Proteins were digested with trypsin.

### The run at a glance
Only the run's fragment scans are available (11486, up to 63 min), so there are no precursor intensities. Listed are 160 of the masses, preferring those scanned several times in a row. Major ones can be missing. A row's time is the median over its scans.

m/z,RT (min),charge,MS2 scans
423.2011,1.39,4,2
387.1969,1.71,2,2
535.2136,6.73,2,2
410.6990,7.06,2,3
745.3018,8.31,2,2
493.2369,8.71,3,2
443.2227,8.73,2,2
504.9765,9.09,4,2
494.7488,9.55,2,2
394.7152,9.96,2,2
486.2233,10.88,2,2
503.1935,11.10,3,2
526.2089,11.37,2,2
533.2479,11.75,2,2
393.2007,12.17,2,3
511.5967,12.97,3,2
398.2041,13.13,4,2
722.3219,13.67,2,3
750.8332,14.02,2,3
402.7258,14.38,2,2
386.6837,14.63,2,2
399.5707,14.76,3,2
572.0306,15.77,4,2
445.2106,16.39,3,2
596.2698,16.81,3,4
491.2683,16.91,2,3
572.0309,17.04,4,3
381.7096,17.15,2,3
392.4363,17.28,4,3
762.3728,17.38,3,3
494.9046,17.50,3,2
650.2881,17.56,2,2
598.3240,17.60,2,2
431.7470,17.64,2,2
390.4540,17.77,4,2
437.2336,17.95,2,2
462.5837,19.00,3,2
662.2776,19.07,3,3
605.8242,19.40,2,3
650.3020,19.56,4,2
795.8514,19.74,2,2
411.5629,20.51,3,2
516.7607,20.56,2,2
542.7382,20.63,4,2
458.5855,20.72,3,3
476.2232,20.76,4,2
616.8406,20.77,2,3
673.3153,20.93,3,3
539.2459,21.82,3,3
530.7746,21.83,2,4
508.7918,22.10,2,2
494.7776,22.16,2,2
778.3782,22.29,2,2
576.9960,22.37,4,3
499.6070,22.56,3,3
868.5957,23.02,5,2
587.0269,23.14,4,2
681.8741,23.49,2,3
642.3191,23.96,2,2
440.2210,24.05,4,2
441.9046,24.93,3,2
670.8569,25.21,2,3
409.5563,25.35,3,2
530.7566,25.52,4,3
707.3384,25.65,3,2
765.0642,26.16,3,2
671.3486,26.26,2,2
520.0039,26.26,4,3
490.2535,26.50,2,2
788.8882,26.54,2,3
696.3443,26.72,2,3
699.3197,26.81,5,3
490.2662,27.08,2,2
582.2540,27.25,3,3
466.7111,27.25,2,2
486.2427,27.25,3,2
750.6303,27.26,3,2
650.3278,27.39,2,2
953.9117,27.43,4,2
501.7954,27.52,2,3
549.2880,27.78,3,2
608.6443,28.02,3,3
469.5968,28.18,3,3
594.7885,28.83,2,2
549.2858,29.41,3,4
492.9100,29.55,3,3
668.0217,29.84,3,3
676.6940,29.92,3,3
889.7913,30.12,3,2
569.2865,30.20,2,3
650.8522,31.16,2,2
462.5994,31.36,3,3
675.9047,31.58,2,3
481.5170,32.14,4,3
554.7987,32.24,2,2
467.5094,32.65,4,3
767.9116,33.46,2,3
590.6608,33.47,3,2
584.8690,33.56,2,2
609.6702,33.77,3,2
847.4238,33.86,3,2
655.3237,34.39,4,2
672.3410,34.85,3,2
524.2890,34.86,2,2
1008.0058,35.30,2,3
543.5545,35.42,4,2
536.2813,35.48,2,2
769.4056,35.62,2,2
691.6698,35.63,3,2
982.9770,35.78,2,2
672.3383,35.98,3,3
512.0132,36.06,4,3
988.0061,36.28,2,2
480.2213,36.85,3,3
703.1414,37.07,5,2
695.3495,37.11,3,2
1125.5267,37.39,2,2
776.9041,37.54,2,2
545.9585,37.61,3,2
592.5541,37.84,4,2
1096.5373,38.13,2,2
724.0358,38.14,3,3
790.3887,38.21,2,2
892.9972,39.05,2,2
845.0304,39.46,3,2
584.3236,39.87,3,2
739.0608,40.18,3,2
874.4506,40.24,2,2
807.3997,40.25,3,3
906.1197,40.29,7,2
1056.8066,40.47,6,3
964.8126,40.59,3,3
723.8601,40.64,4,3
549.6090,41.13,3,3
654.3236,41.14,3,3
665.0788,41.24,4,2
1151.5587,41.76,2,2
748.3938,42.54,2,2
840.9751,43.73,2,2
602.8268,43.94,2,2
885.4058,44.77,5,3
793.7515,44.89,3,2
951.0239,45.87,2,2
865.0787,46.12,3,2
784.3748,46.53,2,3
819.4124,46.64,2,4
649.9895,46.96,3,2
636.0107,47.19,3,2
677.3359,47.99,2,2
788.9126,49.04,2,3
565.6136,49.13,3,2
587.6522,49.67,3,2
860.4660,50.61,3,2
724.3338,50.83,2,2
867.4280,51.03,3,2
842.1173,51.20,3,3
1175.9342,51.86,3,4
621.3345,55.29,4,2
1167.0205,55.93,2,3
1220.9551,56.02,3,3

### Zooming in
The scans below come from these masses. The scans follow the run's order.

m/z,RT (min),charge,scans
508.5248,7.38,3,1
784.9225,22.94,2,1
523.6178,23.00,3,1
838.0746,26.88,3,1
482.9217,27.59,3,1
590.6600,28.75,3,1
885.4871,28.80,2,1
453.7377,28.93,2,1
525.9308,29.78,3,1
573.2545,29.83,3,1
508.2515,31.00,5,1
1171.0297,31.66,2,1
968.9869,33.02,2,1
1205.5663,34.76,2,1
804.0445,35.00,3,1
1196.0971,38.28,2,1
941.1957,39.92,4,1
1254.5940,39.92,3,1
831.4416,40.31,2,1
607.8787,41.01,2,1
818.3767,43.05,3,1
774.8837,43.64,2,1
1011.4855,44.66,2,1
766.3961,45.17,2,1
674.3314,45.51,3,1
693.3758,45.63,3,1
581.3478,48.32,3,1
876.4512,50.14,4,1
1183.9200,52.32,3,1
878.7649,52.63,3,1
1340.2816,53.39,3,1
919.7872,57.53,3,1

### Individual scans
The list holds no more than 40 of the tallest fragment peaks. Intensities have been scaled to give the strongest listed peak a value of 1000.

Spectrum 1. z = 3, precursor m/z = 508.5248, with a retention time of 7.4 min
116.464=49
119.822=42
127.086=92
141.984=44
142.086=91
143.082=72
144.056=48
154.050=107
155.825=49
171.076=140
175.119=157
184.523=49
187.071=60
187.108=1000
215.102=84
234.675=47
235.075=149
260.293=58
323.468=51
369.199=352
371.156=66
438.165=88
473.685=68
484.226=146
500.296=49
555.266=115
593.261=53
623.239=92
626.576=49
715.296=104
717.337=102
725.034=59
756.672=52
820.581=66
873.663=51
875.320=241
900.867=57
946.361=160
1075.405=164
Peak identities:
175.119 → y1
187.071 → internal AD
187.108 → a2
215.102 → b2
235.075 → internal SM[Oxidation]
369.199 → y3
438.165 → y7 2+
473.685 → y8 2+
484.226 → y4
555.266 → y5
715.296 → y6
875.320 → y7
946.361 → y8
1075.405 → y9
Candidate: DVSM[Oxidation]EAC[Carbamidomethyl]C[Carbamidomethyl]ADGHR, probability 99%

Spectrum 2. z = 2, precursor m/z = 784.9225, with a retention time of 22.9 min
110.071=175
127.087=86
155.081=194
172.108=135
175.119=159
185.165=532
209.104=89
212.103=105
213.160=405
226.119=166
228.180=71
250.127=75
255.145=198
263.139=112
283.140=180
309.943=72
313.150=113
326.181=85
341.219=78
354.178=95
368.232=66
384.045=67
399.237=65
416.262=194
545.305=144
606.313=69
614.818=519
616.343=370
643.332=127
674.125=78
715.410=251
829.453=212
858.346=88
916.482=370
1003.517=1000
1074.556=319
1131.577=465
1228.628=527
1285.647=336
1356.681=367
Peak identities:
127.087 → internal GP-CO
155.081 → internal GP
175.119 → y1
185.165 → a2
212.103 → internal GPG
213.160 → b2
226.119 → internal AGP
283.140 → internal AGPG
313.150 → internal PGAS
341.219 → b4
399.237 → y3-NH3
416.262 → y3
545.305 → y4
614.818 → y12 2+
616.343 → y5
643.332 → y13 2+
715.410 → y6
829.453 → y7
916.482 → y8
1003.517 → y9
1074.556 → y10
1131.577 → y11
1228.628 → y12
1285.647 → y13
1356.681 → y14
Candidate: VLAGPGASSNVAELQR, probability 99%

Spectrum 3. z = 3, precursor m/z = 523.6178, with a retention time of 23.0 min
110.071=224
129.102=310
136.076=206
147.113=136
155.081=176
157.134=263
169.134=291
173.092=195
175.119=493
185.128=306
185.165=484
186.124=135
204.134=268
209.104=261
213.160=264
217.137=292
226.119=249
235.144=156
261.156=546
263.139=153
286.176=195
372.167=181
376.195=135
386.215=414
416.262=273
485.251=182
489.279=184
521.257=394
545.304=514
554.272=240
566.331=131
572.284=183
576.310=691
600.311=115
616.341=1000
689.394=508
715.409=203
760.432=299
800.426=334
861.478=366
Same neutral mass as scan 2, at another charge and at about the same time. The peaks in common include that scan's b2, y1, y3, y4, y5 and y6.
Peak identities:
175.119 → y1
185.165 → a2
213.160 → b2
226.119 → internal AGP
416.262 → y3
545.304 → y4
566.331 → b7
616.341 → y5
715.409 → y6
Candidate: VLAGPGASSNVAELQR, probability 90%
Likely also present: LATALSLSNR (2+, m/z 523.30): b2 185.128, b3 286.176, y3 376.195, y4 489.279, y5 576.310, y6 689.394, y7 760.432, y8 861.478

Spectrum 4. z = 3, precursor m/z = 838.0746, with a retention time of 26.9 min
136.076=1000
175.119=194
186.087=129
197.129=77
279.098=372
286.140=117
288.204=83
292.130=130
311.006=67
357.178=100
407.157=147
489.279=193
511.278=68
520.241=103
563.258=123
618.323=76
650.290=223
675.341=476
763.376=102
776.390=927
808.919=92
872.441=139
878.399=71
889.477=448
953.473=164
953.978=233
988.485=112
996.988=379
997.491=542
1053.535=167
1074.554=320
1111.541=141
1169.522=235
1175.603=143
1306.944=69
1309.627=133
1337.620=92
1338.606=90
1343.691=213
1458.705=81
Peak identities:
136.076 → imm. Y
175.119 → y1
186.087 → internal GQ
279.098 → internal YD
288.204 → y2
292.130 → b3
407.157 → b4
489.279 → y4
520.241 → b5
563.258 → internal YQRD
618.323 → y5
675.341 → y6
776.390 → y7
872.441 → y8-NH3
889.477 → y8
953.473 → y17 2+
953.978 → y17 2+ M+1
988.485 → y18-NH3 2+
996.988 → y18 2+
997.491 → y18 2+ M+1
1053.535 → y19 2+
1074.554 → y10
1169.522 → b10
1175.603 → y11
1309.627 → a12
1337.620 → b12
1343.691 → y13
Candidate: GAYDLSYQRDPATGQLTGESNLR, probability 99%

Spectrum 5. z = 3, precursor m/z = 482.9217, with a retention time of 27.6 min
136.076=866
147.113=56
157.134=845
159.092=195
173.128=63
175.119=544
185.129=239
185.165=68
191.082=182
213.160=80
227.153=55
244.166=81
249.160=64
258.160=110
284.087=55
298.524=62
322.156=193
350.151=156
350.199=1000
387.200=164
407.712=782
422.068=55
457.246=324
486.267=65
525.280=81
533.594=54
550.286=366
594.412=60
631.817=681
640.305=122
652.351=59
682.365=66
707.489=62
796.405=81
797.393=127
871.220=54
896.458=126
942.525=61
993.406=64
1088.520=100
Peak identities:
136.076 → imm. Y
157.134 → a2
159.092 → imm. W
175.119 → y1
185.129 → b2
322.156 → internal YW-CO
350.151 → internal YW
350.199 → y6 2+
387.200 → y3
407.712 → y7 2+
457.246 → y8 2+
486.267 → y4
550.286 → y9 2+
631.817 → y10 2+
682.365 → y6-NH3
796.405 → y7-H2O
797.393 → y7-NH3
896.458 → y8-NH3
Candidate: ALYWVN[Deamidated]GRVPDR, probability 99%

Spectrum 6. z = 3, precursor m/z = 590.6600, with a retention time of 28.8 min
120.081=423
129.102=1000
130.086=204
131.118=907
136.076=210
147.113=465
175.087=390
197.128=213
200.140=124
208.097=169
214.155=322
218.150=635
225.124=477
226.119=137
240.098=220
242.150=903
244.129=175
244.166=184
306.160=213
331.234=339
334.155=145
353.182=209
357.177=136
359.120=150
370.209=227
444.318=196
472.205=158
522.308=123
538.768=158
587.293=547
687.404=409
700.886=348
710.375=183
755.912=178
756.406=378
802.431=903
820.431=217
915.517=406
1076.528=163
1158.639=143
Peak identities:
129.102 → y1-H2O
130.086 → y1-NH3
147.113 → y1
200.140 → y2-H2O
214.155 → a2
218.150 → y2
225.124 → b2-NH3
242.150 → b2
244.129 → internal DK
331.234 → y3
353.182 → b3-NH3
357.177 → internal NEL
359.120 → internal N[Deamidated]NE
370.209 → b3
444.318 → y4
472.205 → internal LN[Deamidated]NE
522.308 → y9 2+
687.404 → y6
700.886 → y12 2+
755.912 → y13-H2O 2+
756.406 → y13-NH3 2+
802.431 → y7
820.431 → y14-NH3 2+
915.517 → y8
1158.639 → y10
Candidate: LQQLEDKLN[Deamidated]NELLAK, probability 98%

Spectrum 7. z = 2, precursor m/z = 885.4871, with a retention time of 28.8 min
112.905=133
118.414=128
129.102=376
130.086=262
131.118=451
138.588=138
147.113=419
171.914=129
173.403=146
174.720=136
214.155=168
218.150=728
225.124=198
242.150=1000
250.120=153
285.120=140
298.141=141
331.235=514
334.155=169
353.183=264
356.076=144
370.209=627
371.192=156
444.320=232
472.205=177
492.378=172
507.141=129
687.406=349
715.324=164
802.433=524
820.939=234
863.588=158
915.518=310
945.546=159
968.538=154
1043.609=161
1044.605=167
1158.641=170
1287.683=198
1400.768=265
Same neutral mass as scan 6, at another charge and at about the same time. The peaks in common include that scan's y1, y2, y3, y4, y6, y7, y8 and y10.
Peak identities:
129.102 → y1-H2O
130.086 → y1-NH3
147.113 → y1
214.155 → a2
218.150 → y2
225.124 → b2-NH3
242.150 → b2
331.235 → y3
353.183 → b3-NH3
370.209 → b3
371.192 → internal QLE
444.320 → y4
472.205 → internal LN[Deamidated]NE
687.406 → y6
802.433 → y7
915.518 → y8
968.538 → b8
1043.609 → y9
1044.605 → y9 M+1
1158.641 → y10
1287.683 → y11
1400.768 → y12
Candidate: LQQLEDKLN[Deamidated]NELLAK, probability 95%

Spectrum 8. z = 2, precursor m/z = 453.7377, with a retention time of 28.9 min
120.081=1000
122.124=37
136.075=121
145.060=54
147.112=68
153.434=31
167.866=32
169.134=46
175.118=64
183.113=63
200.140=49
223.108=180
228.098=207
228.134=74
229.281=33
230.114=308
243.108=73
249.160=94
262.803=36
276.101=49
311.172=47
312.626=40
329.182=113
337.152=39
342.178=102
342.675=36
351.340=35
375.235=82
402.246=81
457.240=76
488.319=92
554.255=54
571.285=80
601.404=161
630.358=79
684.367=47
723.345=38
Peak identities:
120.081 → imm. F
200.140 → internal QV-CO
223.108 → y2
228.134 → internal QV
230.114 → b2
243.108 → internal QN
311.172 → b3-H2O
329.182 → b3
342.178 → internal VQN
457.240 → b4
554.255 → b5-NH3
571.285 → b5
684.367 → b6
Candidate: TQVQNIFG, probability 95%

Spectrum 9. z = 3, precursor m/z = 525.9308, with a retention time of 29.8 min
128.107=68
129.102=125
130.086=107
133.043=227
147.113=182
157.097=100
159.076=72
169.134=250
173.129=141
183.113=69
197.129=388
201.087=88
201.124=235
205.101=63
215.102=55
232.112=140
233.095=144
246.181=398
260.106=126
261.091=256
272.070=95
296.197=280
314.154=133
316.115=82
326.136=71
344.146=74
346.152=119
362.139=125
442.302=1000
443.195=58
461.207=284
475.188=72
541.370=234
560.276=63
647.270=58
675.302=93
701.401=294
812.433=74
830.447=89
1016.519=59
Peak identities:
129.102 → y1-H2O
130.086 → y1-NH3
133.043 → imm. C(cam)
147.113 → y1
169.134 → internal VP-CO
173.129 → y3 2+
183.113 → b2-H2O
197.129 → internal VP
201.087 → internal AE
201.124 → b2
205.101 → internal TM-CO
215.102 → internal VD
232.112 → internal C[Carbamidomethyl]V-CO
233.095 → internal TM
246.181 → y2
260.106 → internal C[Carbamidomethyl]V
261.091 → internal ME
296.197 → internal VPV
314.154 → b3-H2O
316.115 → internal DAE
326.136 → internal EVD-H2O
344.146 → internal EVD
362.139 → internal TME
442.302 → y4
443.195 → b4-H2O
461.207 → b4
475.188 → internal MEVD
541.370 → y5
560.276 → b5
675.302 → b6
701.401 → y6
812.433 → y7-H2O
830.447 → y7
Candidate: VTMEVDAEC[Carbamidomethyl]VPVVK, probability 99%

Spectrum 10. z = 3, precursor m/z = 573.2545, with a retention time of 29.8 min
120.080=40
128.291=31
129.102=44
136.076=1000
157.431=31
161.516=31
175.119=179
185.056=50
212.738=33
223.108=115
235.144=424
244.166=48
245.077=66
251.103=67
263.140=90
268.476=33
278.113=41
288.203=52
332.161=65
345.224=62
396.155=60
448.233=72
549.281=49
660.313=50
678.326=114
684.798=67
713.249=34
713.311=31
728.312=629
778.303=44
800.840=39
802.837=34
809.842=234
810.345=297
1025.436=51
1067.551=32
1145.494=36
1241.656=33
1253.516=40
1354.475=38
Peak identities:
136.076 → imm. Y
175.119 → y1
223.108 → internal YS-CO
235.144 → a2
251.103 → internal YS
263.140 → b2
278.113 → internal YN
288.203 → y2
332.161 → b3-H2O
448.233 → y3
549.281 → y4
660.313 → y5-H2O
678.326 → y5
684.798 → y10 2+
728.312 → y11 2+
800.840 → y12-H2O 2+
809.842 → y12 2+
810.345 → y12 2+ M+1
1025.436 → y8-NH3
Candidate: VYSYYNLDETC[Carbamidomethyl]IR + a sodium ion in place of a proton (+21.982 Da) (site open), probability 90%

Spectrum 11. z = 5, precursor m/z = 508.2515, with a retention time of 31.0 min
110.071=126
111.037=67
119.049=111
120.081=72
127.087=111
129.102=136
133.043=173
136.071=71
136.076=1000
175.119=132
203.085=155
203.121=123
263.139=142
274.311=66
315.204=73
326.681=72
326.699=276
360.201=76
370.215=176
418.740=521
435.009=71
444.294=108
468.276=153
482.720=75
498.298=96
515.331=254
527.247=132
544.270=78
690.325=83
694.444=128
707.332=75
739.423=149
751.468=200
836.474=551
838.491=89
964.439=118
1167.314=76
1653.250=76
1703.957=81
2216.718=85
Peak identities:
110.071 → imm. H
133.043 → imm. C(cam)
136.076 → imm. Y
175.119 → y1
203.085 → internal AM
315.204 → b3
326.699 → y6 2+
370.215 → y7 2+
418.740 → y8 2+
444.294 → y4
468.276 → y9 2+
482.720 → b8 2+
498.298 → y5-NH3
515.331 → y5
527.247 → b5-NH3
544.270 → b5
707.332 → b6
739.423 → y7
836.474 → y8
964.439 → b8
Candidate: KSVDNYQEC[Carbamidomethyl]YLAMVPSHAVVAR, probability 99%

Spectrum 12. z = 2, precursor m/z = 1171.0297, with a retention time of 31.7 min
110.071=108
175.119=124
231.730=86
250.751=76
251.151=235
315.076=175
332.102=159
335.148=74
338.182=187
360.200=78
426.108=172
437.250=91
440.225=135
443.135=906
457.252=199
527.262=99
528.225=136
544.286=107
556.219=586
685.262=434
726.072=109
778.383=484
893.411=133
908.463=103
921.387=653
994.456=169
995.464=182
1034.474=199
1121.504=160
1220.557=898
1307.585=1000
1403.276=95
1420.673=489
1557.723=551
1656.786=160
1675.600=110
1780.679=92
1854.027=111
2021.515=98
Peak identities:
110.071 → imm. H
175.119 → y1
251.151 → internal HL
315.076 → b3-NH3
332.102 → b3
338.182 → internal HLS
360.200 → y3
426.108 → b4-NH3
437.250 → internal VHLS
440.225 → y4-NH3
443.135 → b4
457.252 → y4
527.262 → y5-NH3
528.225 → a5
544.286 → y5
556.219 → b5
685.262 → b6
778.383 → y7
893.411 → y8
921.387 → b8
994.456 → y9
995.464 → y9 M+1
1034.474 → b9
1121.504 → b10
1220.557 → y11
1307.585 → y12
1420.673 → y13
1557.723 → y14
1656.786 → y15
Candidate: C[Carbamidomethyl]GNQ[Ammonia-loss]LEVHLSPETDAYSPGQR, probability 55% or C[Carbamidomethyl]GN[Ammonia-loss]QLEVHLSPETDAYSPGQR, probability 20%

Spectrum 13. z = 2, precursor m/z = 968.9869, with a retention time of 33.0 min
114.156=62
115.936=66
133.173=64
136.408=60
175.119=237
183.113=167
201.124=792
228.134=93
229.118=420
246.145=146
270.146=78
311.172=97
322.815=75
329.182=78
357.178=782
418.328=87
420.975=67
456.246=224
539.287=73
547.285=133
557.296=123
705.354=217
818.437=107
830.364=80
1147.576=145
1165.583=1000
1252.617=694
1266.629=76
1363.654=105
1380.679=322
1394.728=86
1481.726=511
Peak identities:
175.119 → y1
201.124 → a2
228.134 → internal QV
229.118 → b2
329.182 → a3
357.178 → b3
456.246 → b4
539.287 → b5-H2O
547.285 → y5
557.296 → b5
705.354 → y7
818.437 → y8
1147.576 → y11-H2O
1165.583 → y11
1252.617 → y12
1363.654 → y13-NH3
1380.679 → y13
1481.726 → y14
Candidate: DIQVTQSPSYLSASLGDR, probability 99%

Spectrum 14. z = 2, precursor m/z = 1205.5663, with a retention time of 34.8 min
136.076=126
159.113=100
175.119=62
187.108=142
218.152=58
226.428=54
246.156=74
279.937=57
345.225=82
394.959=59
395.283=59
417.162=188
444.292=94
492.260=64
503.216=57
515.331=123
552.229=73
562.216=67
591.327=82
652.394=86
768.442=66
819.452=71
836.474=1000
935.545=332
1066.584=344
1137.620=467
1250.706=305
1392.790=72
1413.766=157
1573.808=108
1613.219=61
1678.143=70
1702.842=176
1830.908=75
Peak identities:
136.076 → imm. Y
159.113 → a2
175.119 → y1
187.108 → b2
246.156 → y2
345.225 → y3
417.162 → b4
444.292 → y4
492.260 → internal PSHAV
515.331 → y5
562.216 → b5-H2O
591.327 → internal PSHAVV
652.394 → y6
819.452 → y8-NH3
836.474 → y8
935.545 → y9
1066.584 → y10
1137.620 → y11
1250.706 → y12
1413.766 → y13
1573.808 → y14
1702.842 → y15
1830.908 → y16
Candidate: SVDDYQEC[Carbamidomethyl]YLAMVPSHAVVAR, probability 99%

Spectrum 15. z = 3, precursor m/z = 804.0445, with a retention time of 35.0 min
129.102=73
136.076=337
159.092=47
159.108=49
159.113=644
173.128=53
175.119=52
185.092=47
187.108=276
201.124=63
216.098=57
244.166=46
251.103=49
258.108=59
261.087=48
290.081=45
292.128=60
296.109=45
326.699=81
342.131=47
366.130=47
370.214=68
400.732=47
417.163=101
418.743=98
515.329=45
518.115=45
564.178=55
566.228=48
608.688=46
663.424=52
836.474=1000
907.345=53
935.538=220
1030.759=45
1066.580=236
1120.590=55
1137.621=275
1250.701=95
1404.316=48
The same neutral mass as scan 14, in a different charge state and at about the same time. Shared peaks include that scan's b4, y1, y5, y8, y9, y10, y11 and y12.
Peak identities:
136.076 → imm. Y
159.113 → a2
175.119 → y1
185.092 → internal PS
187.108 → b2
258.108 → internal QE
290.081 → internal EC[Carbamidomethyl]
292.128 → internal YQ
326.699 → y6 2+
370.214 → y7 2+
417.163 → b4
418.743 → y8 2+
515.329 → y5
566.228 → internal EC[Carbamidomethyl]YL
836.474 → y8
935.538 → y9
1066.580 → y10
1120.590 → y11-NH3
1137.621 → y11
1250.701 → y12
Candidate: SVDDYQEC[Carbamidomethyl]YLAMVPSHAVVAR, probability 99%

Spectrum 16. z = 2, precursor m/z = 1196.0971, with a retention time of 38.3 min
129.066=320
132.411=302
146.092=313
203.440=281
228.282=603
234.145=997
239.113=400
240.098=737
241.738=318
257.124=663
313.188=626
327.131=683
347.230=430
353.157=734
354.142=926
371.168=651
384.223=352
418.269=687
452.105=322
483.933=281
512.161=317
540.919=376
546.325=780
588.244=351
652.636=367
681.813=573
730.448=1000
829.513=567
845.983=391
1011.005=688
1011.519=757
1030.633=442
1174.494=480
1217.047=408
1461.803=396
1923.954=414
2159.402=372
Peak identities:
234.145 → y2
239.113 → b2-H2O
240.098 → b2-NH3
257.124 → b2
313.188 → internal ALQ
327.131 → internal NPN[Deamidated]
347.230 → y3
353.157 → b3-H2O
354.142 → b3-NH3
371.168 → b3
384.223 → internal ALQA
418.269 → y4
546.325 → y5
730.448 → y7
829.513 → y8
1011.005 → y20 2+
1923.954 → y19
Candidate: QQNPN[Deamidated]GGFSSTQDTVVALQALSK, probability 80% or QQNPNGGFSSTQ[Deamidated]DTVVALQALSK, probability 10%

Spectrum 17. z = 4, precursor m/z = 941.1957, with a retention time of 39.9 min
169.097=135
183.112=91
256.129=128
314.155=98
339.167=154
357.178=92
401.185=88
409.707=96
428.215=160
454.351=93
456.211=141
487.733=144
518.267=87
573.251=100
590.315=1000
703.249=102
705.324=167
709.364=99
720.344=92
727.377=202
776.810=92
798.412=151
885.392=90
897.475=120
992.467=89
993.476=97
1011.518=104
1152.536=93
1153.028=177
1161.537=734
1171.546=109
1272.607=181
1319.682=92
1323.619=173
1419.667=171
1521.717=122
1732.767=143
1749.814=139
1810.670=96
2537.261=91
Peak identities:
169.097 → internal PA
256.129 → internal PAS
357.178 → internal PAST
456.211 → b5-NH3
573.251 → internal PASTSE
590.315 → y6
705.324 → b7-H2O
709.364 → y7-H2O
727.377 → y7
798.412 → y8
897.475 → y9
992.467 → b10-H2O
993.476 → b10-H2O M+1
1011.518 → y10
1152.536 → y22-H2O 2+
1153.028 → y22-NH3 2+
1161.537 → y22 2+
1171.546 → y11
1272.607 → y12
1323.619 → b13-H2O
1419.667 → y13
1732.767 → y16-NH3
1749.814 → y16
Candidate: QSSGLYSLSSMVTVPASTSETQTFTC[Carbamidomethyl]NVAHPASSTK, probability 90%

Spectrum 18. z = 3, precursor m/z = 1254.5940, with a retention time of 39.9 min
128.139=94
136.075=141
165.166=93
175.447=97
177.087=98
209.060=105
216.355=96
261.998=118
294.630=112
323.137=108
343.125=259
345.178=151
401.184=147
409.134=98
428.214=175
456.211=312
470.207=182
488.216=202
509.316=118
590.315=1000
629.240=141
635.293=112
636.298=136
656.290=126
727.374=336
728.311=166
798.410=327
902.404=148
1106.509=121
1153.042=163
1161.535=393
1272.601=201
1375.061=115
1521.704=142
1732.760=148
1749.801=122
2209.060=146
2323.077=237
Same neutral mass as scan 17, in a different charge state and at about the same time. Recurring here: scan 17's y6, y7, y8, y12 and y22 2+.
Peak identities:
136.075 → imm. Y
343.125 → b4-NH3
345.178 → internal SSGL
456.211 → b5-NH3
590.315 → y6
636.298 → b6
727.374 → y7
798.410 → y8
1161.535 → y22 2+
1272.601 → y12
Candidate: QSSGLYSLSSMVTVPASTSETQTFTC[Carbamidomethyl]NVAHPASSTK, probability 60%

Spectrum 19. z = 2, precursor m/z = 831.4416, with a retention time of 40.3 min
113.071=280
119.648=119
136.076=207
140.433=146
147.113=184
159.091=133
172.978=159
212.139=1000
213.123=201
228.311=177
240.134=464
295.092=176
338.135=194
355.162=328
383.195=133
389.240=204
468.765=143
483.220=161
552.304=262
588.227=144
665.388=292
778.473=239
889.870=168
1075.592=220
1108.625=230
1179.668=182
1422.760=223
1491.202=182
Peak identities:
113.071 → a1
136.076 → imm. Y
147.113 → y1
212.139 → a2
240.134 → b2
338.135 → b3-NH3
355.162 → b3
389.240 → y3
483.220 → b4
552.304 → y4
665.388 → y5
778.473 → y6
1108.625 → y10
1179.668 → y11
1422.760 → y13
Candidate: [Delta:H(2)C(2)]-NVDQASGSVLLYLEK, probability 80%

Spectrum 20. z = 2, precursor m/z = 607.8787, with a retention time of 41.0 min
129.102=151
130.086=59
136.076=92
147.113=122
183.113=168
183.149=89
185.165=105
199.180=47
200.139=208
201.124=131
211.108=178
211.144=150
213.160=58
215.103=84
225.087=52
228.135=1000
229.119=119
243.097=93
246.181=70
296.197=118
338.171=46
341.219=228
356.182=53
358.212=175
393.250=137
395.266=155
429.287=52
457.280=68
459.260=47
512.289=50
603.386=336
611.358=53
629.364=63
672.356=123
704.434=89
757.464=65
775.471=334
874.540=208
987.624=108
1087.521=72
Peak identities:
129.102 → y1-H2O
130.086 → y1-NH3
147.113 → y1
183.149 → internal PL-CO
185.165 → internal LV-CO
200.139 → a2
211.108 → b2-NH3
211.144 → internal PL
213.160 → internal LV
228.135 → b2
246.181 → y2
341.219 → b3
358.212 → internal PLF
393.250 → y3
457.280 → internal PLFV
459.260 → internal TPLF
603.386 → y5
704.434 → y6
757.464 → y7-H2O
775.471 → y7
874.540 → y8
987.624 → y9
Candidate: LNLVATPLFVK, probability 99%

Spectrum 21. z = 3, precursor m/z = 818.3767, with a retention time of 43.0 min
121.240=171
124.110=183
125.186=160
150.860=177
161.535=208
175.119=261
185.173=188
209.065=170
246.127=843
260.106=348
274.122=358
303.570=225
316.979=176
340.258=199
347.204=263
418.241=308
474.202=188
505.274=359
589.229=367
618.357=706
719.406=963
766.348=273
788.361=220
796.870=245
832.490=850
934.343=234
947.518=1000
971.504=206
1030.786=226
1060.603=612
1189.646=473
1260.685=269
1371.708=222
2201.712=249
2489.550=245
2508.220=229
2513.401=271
Peak identities:
175.119 → y1
246.127 → a2
260.106 → internal QM
274.122 → b2
347.204 → y3
418.241 → y4
474.202 → b4
505.274 → y5
589.229 → b5
618.357 → y6
719.406 → y7
832.490 → y8
934.343 → b8
947.518 → y9
1060.603 → y10
1189.646 → y11
1260.685 → y12
1371.708 → y13-NH3
Candidate: C[Carbamidomethyl]IEADC[Carbamidomethyl]GQMQAELDLTISAATR, probability 99%

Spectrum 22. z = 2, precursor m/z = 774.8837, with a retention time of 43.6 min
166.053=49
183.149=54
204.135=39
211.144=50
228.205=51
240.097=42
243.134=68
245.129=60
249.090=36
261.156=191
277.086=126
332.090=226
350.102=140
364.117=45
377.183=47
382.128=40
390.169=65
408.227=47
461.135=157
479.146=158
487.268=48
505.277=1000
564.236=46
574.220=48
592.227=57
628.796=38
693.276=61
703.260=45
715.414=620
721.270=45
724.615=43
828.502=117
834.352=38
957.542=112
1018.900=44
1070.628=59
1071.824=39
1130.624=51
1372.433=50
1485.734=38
Peak identities:
183.149 → internal IP-CO
204.135 → y2
211.144 → internal IP
243.134 → internal EI
245.129 → internal PF
249.090 → internal M[Oxidation]E-CO
261.156 → y3
277.086 → internal M[Oxidation]E
332.090 → b3-H2O
350.102 → b3
364.117 → internal SM[Oxidation]E
390.169 → internal M[Oxidation]EI
408.227 → y4
461.135 → b4-H2O
479.146 → b4
505.277 → y5
564.236 → a5
574.220 → b5-H2O
592.227 → b5
693.276 → a6
703.260 → b6-H2O
715.414 → y7
721.270 → b6
828.502 → y8
834.352 → b7
957.542 → y9
1070.628 → y10
Candidate: N[Deamidated]SM[Oxidation]EIEIPLPFGGK, probability 99%

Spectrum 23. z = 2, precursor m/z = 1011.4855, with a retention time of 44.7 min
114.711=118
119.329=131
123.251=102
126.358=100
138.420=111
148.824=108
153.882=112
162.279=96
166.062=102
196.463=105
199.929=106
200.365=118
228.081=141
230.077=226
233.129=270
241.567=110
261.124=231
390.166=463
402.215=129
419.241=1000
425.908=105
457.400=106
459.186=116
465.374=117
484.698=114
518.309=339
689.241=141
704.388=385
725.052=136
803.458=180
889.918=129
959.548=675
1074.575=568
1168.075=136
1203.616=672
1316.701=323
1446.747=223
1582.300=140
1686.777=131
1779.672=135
Peak identities:
230.077 → b2
233.129 → internal PY-CO
261.124 → internal PY
390.166 → internal PYE
402.215 → y3-NH3
419.241 → y3
518.309 → y4
689.241 → b6-NH3
704.388 → y5
803.458 → y6
959.548 → y8
1074.575 → y9
1203.616 → y10
1316.701 → y11
Candidate: DNSPYEIEN[Deamidated]GVVWVPFR, probability 99%

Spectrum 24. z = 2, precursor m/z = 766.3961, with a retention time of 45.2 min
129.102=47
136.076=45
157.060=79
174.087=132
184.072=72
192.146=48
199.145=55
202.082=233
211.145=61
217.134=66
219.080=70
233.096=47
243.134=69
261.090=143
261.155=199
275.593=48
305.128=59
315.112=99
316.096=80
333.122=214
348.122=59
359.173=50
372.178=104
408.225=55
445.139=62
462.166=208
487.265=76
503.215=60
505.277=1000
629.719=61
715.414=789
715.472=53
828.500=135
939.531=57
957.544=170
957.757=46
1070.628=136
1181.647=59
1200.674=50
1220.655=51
Against scan 22, this peptide measures about 16.98 Da lighter. The peaks in common include that scan's y3, y4, y5, y7, y8, y9 and y10. Moved by the same mass: that scan's b3 to 333.122, b4 to 462.166.
Peak identities:
129.102 → y1-H2O
174.087 → a2
184.072 → b2-H2O
202.082 → b2
211.145 → internal IP
219.080 → internal SM
233.096 → internal ME-CO
243.134 → internal EI
261.090 → internal ME
261.155 → y3
305.128 → a3
315.112 → b3-H2O
316.096 → b3-NH3
333.122 → b3
348.122 → internal SME
359.173 → internal PFGG
372.178 → internal EIE
408.225 → y4
445.139 → b4-NH3
462.166 → b4
503.215 → internal MEIE
505.277 → y5
715.414 → y7
828.500 → y8
939.531 → y9-H2O
957.544 → y9
1070.628 → y10
1181.647 → y11-H2O
Candidate: NSMEIEIPLPFGGK, probability 99%

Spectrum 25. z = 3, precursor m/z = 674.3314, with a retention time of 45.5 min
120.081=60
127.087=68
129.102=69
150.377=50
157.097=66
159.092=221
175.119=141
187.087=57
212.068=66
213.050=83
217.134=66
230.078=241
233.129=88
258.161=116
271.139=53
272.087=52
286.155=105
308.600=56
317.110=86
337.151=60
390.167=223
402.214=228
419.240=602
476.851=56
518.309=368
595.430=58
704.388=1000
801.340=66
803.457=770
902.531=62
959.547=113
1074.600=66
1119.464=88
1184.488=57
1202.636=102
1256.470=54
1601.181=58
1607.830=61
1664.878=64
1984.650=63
Compared with scan 23, the neutral mass is about 0.98 Da lighter. Recurring here: scan 23's b2, y3, y4, y5, y6 and y8. Shifted by that mass: scan 23's y10 to 1202.636.
Peak identities:
120.081 → imm. F
129.102 → internal GV-CO
157.097 → internal GV
159.092 → imm. W
175.119 → y1
212.068 → b2-H2O
213.050 → b2-NH3
230.078 → b2
258.161 → internal VW-CO
271.139 → internal NGV
286.155 → internal VW
317.110 → b3
390.167 → internal PYE
402.214 → y3-NH3
419.240 → y3
518.309 → y4
704.388 → y5
801.340 → b7-H2O
803.457 → y6
902.531 → y7
959.547 → y8
1119.464 → b10
1202.636 → y10
1607.830 → y13
Candidate: DNSPYEIENGVVWVPFR, probability 99%

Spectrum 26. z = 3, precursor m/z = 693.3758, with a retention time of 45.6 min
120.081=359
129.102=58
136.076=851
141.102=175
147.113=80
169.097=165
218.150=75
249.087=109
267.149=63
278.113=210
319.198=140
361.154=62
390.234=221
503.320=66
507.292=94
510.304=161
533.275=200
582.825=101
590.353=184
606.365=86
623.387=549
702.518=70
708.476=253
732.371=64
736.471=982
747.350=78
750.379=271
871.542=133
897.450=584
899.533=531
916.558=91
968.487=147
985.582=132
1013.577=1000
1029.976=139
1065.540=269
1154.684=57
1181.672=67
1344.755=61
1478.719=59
Peak identities:
120.081 → imm. F
129.102 → y1-H2O
136.076 → imm. Y
141.102 → internal PA-CO
147.113 → y1
169.097 → internal PA
218.150 → y2
278.113 → internal YN
319.198 → y3
361.154 → internal C[Carbamidomethyl]SL
390.234 → y4
503.320 → y5
507.292 → b8 2+
510.304 → b4
533.275 → y10 2+
582.825 → b10-NH3 2+
590.353 → y6
606.365 → b5-NH3
623.387 → b5
708.476 → a6
732.371 → y7-H2O
736.471 → b6
750.379 → y7
871.542 → a7
897.450 → y8
899.533 → b7
968.487 → y9
985.582 → a8
1013.577 → b8
1065.540 → y10
1181.672 → b10
Candidate: [Delta:H(2)C(2)]-VRVELLYNPAFC[Carbamidomethyl]SLATAK, probability 80%

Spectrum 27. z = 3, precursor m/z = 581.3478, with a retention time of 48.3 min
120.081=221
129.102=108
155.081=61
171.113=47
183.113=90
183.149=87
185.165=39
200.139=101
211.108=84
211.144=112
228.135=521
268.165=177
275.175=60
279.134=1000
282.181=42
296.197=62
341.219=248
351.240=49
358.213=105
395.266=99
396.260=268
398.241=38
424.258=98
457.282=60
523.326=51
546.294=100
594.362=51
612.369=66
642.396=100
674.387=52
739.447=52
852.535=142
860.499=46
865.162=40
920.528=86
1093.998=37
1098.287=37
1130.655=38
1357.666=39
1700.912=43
Relative to scan 20, this peptide measures about 527.28 Da heavier. The peaks in common include that scan's b2 and b3. Moved by the same mass: that scan's y1 to 674.387 (y6 here), y3 to 920.528 (y8 here), y5 to 1130.655 (y10 here).
Peak identities:
120.081 → imm. F
155.081 → internal PG
171.113 → internal VA
183.149 → internal PL-CO
200.139 → a2
211.108 → b2-NH3
211.144 → internal PL
228.135 → b2
268.165 → internal PGI
279.134 → y2
341.219 → b3
358.213 → internal PLF
396.260 → internal KPGI
398.241 → internal NLVA
457.282 → internal PLFV
546.294 → y5
594.362 → b6-H2O
612.369 → b6
674.387 → y6
920.528 → y8
1130.655 → y10
Candidate: LNLVATPLFVKPGIPY, probability 90%

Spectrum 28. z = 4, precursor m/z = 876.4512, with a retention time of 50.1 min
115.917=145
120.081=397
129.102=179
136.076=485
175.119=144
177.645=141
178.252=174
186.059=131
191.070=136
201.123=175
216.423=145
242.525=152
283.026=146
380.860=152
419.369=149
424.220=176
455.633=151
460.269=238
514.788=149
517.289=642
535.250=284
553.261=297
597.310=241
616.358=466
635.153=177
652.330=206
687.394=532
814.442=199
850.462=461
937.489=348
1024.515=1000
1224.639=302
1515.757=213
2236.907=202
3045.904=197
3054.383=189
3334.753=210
Peak identities:
120.081 → imm. F
136.076 → imm. Y
175.119 → y1
201.123 → internal SL
460.269 → y3
517.289 → y4
553.261 → b6-H2O
597.310 → b12-H2O 2+
616.358 → y5
652.330 → b7-H2O
687.394 → y6
850.462 → y7
937.489 → y8
1024.515 → y9
1224.639 → y11
1515.757 → y14
Candidate: ESGPSLVKPSQTLSLTC[Carbamidomethyl]TTSGFSLSSYAVGWVR, probability 90%

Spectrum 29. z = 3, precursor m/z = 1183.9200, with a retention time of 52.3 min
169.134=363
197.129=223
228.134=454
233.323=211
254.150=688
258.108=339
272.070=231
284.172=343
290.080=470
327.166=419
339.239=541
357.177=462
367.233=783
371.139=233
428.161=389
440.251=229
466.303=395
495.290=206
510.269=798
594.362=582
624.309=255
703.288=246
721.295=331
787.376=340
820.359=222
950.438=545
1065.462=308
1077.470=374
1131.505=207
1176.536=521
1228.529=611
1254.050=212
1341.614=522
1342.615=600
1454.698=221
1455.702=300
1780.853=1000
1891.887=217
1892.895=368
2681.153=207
Peak identities:
169.134 → internal VP-CO
197.129 → internal VP
228.134 → internal VQ
254.150 → internal PVG
258.108 → internal QE
272.070 → b2-H2O
284.172 → y2
290.080 → b2
327.166 → internal PASA
357.177 → internal VQE
367.233 → internal PVGL
371.139 → b3-H2O
428.161 → b4-H2O
440.251 → internal PASAI
466.303 → internal PVGLV
510.269 → y4
594.362 → internal PVGLVQ
624.309 → y5
703.288 → b7-H2O
721.295 → b7
787.376 → y6
820.359 → b8
950.438 → y7
1065.462 → y8
1077.470 → b10
1176.536 → b11
1228.529 → y9
1341.614 → y10
1342.615 → y10 M+1
1454.698 → y11
1455.702 → y11 M+1
1780.853 → y15
1891.887 → y16-NH3
1892.895 → y16-NH3 M+1
Candidate: EC[Carbamidomethyl]VGFGAVQEVPVGLVQPASAILYDYYNPEHK, probability 90%

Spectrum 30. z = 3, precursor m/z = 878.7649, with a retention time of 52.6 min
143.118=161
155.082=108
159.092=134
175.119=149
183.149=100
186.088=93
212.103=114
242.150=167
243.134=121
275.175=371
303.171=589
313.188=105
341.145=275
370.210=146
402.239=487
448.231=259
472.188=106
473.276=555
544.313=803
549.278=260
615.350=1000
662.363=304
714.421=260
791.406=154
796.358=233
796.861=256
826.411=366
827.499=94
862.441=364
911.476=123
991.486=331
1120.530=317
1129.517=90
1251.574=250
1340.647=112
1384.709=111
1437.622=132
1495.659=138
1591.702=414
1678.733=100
Peak identities:
155.082 → internal PG
159.092 → imm. W
175.119 → y1
212.103 → internal PGG
242.150 → internal VAA
243.134 → internal IE
275.175 → a2
303.171 → b2
313.188 → internal VAAA
341.145 → internal PGGE
402.239 → b3
448.231 → y3
472.188 → internal PGGEM
473.276 → b4
544.313 → b5
549.278 → y4
615.350 → b6
662.363 → y5
714.421 → b7
791.406 → y6
796.358 → y14 2+
796.861 → y14 2+ M+1
827.499 → b8
862.441 → y7
991.486 → y8
1120.530 → y9
1251.574 → y10
1437.622 → y12
1591.702 → y14
1678.733 → y15
Candidate: [Delta:H(2)C(2)]-LYVAAAVIESPGGEMEEAELTSWR, probability 90%

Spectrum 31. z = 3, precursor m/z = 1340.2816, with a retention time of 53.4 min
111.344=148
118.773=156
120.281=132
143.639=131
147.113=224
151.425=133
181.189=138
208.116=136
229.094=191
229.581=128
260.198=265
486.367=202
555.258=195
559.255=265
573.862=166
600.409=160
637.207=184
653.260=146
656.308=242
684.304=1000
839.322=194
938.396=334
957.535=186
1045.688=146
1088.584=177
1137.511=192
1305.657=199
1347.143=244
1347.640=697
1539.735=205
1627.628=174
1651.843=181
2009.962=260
Peak identities:
147.113 → y1
260.198 → y2
486.367 → y4
555.258 → internal PPSC[Carbamidomethyl]L
559.255 → internal PC[Carbamidomethyl]TLS
600.409 → y5
653.260 → b5
684.304 → internal PPSC[Carbamidomethyl]LE
839.322 → b7
938.396 → b8
957.535 → y8
1088.584 → y9
1347.143 → y23 2+
1347.640 → y23 2+ M+1
1651.843 → y14
2009.962 → y17
Candidate: ESYC[Carbamidomethyl]LEGVWTTPPSC[Carbamidomethyl]LEPC[Carbamidomethyl]TLSFDTMENNNLLLK, probability 90%

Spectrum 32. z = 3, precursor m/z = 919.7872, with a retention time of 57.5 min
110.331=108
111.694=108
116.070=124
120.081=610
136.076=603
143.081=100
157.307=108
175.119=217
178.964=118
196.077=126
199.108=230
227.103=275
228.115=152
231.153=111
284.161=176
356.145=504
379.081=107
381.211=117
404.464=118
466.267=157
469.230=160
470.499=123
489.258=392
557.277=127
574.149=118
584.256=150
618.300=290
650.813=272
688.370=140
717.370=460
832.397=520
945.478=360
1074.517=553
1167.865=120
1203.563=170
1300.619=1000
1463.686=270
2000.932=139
Peak identities:
120.081 → imm. F
136.076 → imm. Y
175.119 → y1
199.108 → internal PE-CO
227.103 → internal PE
284.161 → b3-H2O
356.145 → internal PEE
469.230 → internal PEEI
489.258 → y3
584.256 → internal PEEID
618.300 → y4
650.813 → y10 2+
717.370 → y5
832.397 → y6
945.478 → y7
1074.517 → y8
1203.563 → y9
1300.619 → y10
1463.686 → y11
Candidate: STLSLTC[Carbamidomethyl]LITGFYPEEIDVEWQR, probability 90%

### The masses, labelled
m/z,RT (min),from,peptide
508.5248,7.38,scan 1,DVSM[Oxidation]EAC[Carbamidomethyl]C[Carbamidomethyl]ADGHR
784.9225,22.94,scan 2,VLAGPGASSNVAELQR
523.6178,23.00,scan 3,VLAGPGASSNVAELQR
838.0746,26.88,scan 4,GAYDLSYQRDPATGQLTGESNLR
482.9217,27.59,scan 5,ALYWVN[Deamidated]GRVPDR
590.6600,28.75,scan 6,LQQLEDKLN[Deamidated]NELLAK
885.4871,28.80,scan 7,LQQLEDKLN[Deamidated]NELLAK
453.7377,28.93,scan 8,TQVQNIFG
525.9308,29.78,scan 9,VTMEVDAEC[Carbamidomethyl]VPVVK
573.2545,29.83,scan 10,VYSYYNLDETC[Carbamidomethyl]IR with a sodium ion in place of a proton (+21.982 Da) (unlocalised)
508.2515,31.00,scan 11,KSVDNYQEC[Carbamidomethyl]YLAMVPSHAVVAR
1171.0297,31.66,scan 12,C[Carbamidomethyl]GNQ[Ammonia-loss]LEVHLSPETDAYSPGQR (uncertain)
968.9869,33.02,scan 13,DIQVTQSPSYLSASLGDR
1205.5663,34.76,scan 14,SVDDYQEC[Carbamidomethyl]YLAMVPSHAVVAR
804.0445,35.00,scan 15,SVDDYQEC[Carbamidomethyl]YLAMVPSHAVVAR
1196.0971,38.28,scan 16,QQNPN[Deamidated]GGFSSTQDTVVALQALSK (site uncertain)
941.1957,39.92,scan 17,QSSGLYSLSSMVTVPASTSETQTFTC[Carbamidomethyl]NVAHPASSTK
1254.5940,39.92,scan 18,QSSGLYSLSSMVTVPASTSETQTFTC[Carbamidomethyl]NVAHPASSTK (uncertain)
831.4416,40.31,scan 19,[Delta:H(2)C(2)]-NVDQASGSVLLYLEK (uncertain)
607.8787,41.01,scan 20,LNLVATPLFVK
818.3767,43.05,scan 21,C[Carbamidomethyl]IEADC[Carbamidomethyl]GQMQAELDLTISAATR
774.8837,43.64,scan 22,N[Deamidated]SM[Oxidation]EIEIPLPFGGK
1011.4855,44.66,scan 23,DNSPYEIEN[Deamidated]GVVWVPFR
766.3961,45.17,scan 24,NSMEIEIPLPFGGK
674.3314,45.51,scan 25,DNSPYEIENGVVWVPFR
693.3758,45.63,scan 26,[Delta:H(2)C(2)]-VRVELLYNPAFC[Carbamidomethyl]SLATAK (uncertain)
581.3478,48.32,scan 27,LNLVATPLFVKPGIPY
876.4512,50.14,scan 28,ESGPSLVKPSQTLSLTC[Carbamidomethyl]TTSGFSLSSYAVGWVR
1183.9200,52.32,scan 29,EC[Carbamidomethyl]VGFGAVQEVPVGLVQPASAILYDYYNPEHK
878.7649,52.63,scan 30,[Delta:H(2)C(2)]-LYVAAAVIESPGGEMEEAELTSWR
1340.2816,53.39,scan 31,ESYC[Carbamidomethyl]LEGVWTTPPSC[Carbamidomethyl]LEPC[Carbamidomethyl]TLSFDTMENNNLLLK
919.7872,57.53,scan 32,STLSLTC[Carbamidomethyl]LITGFYPEEIDVEWQR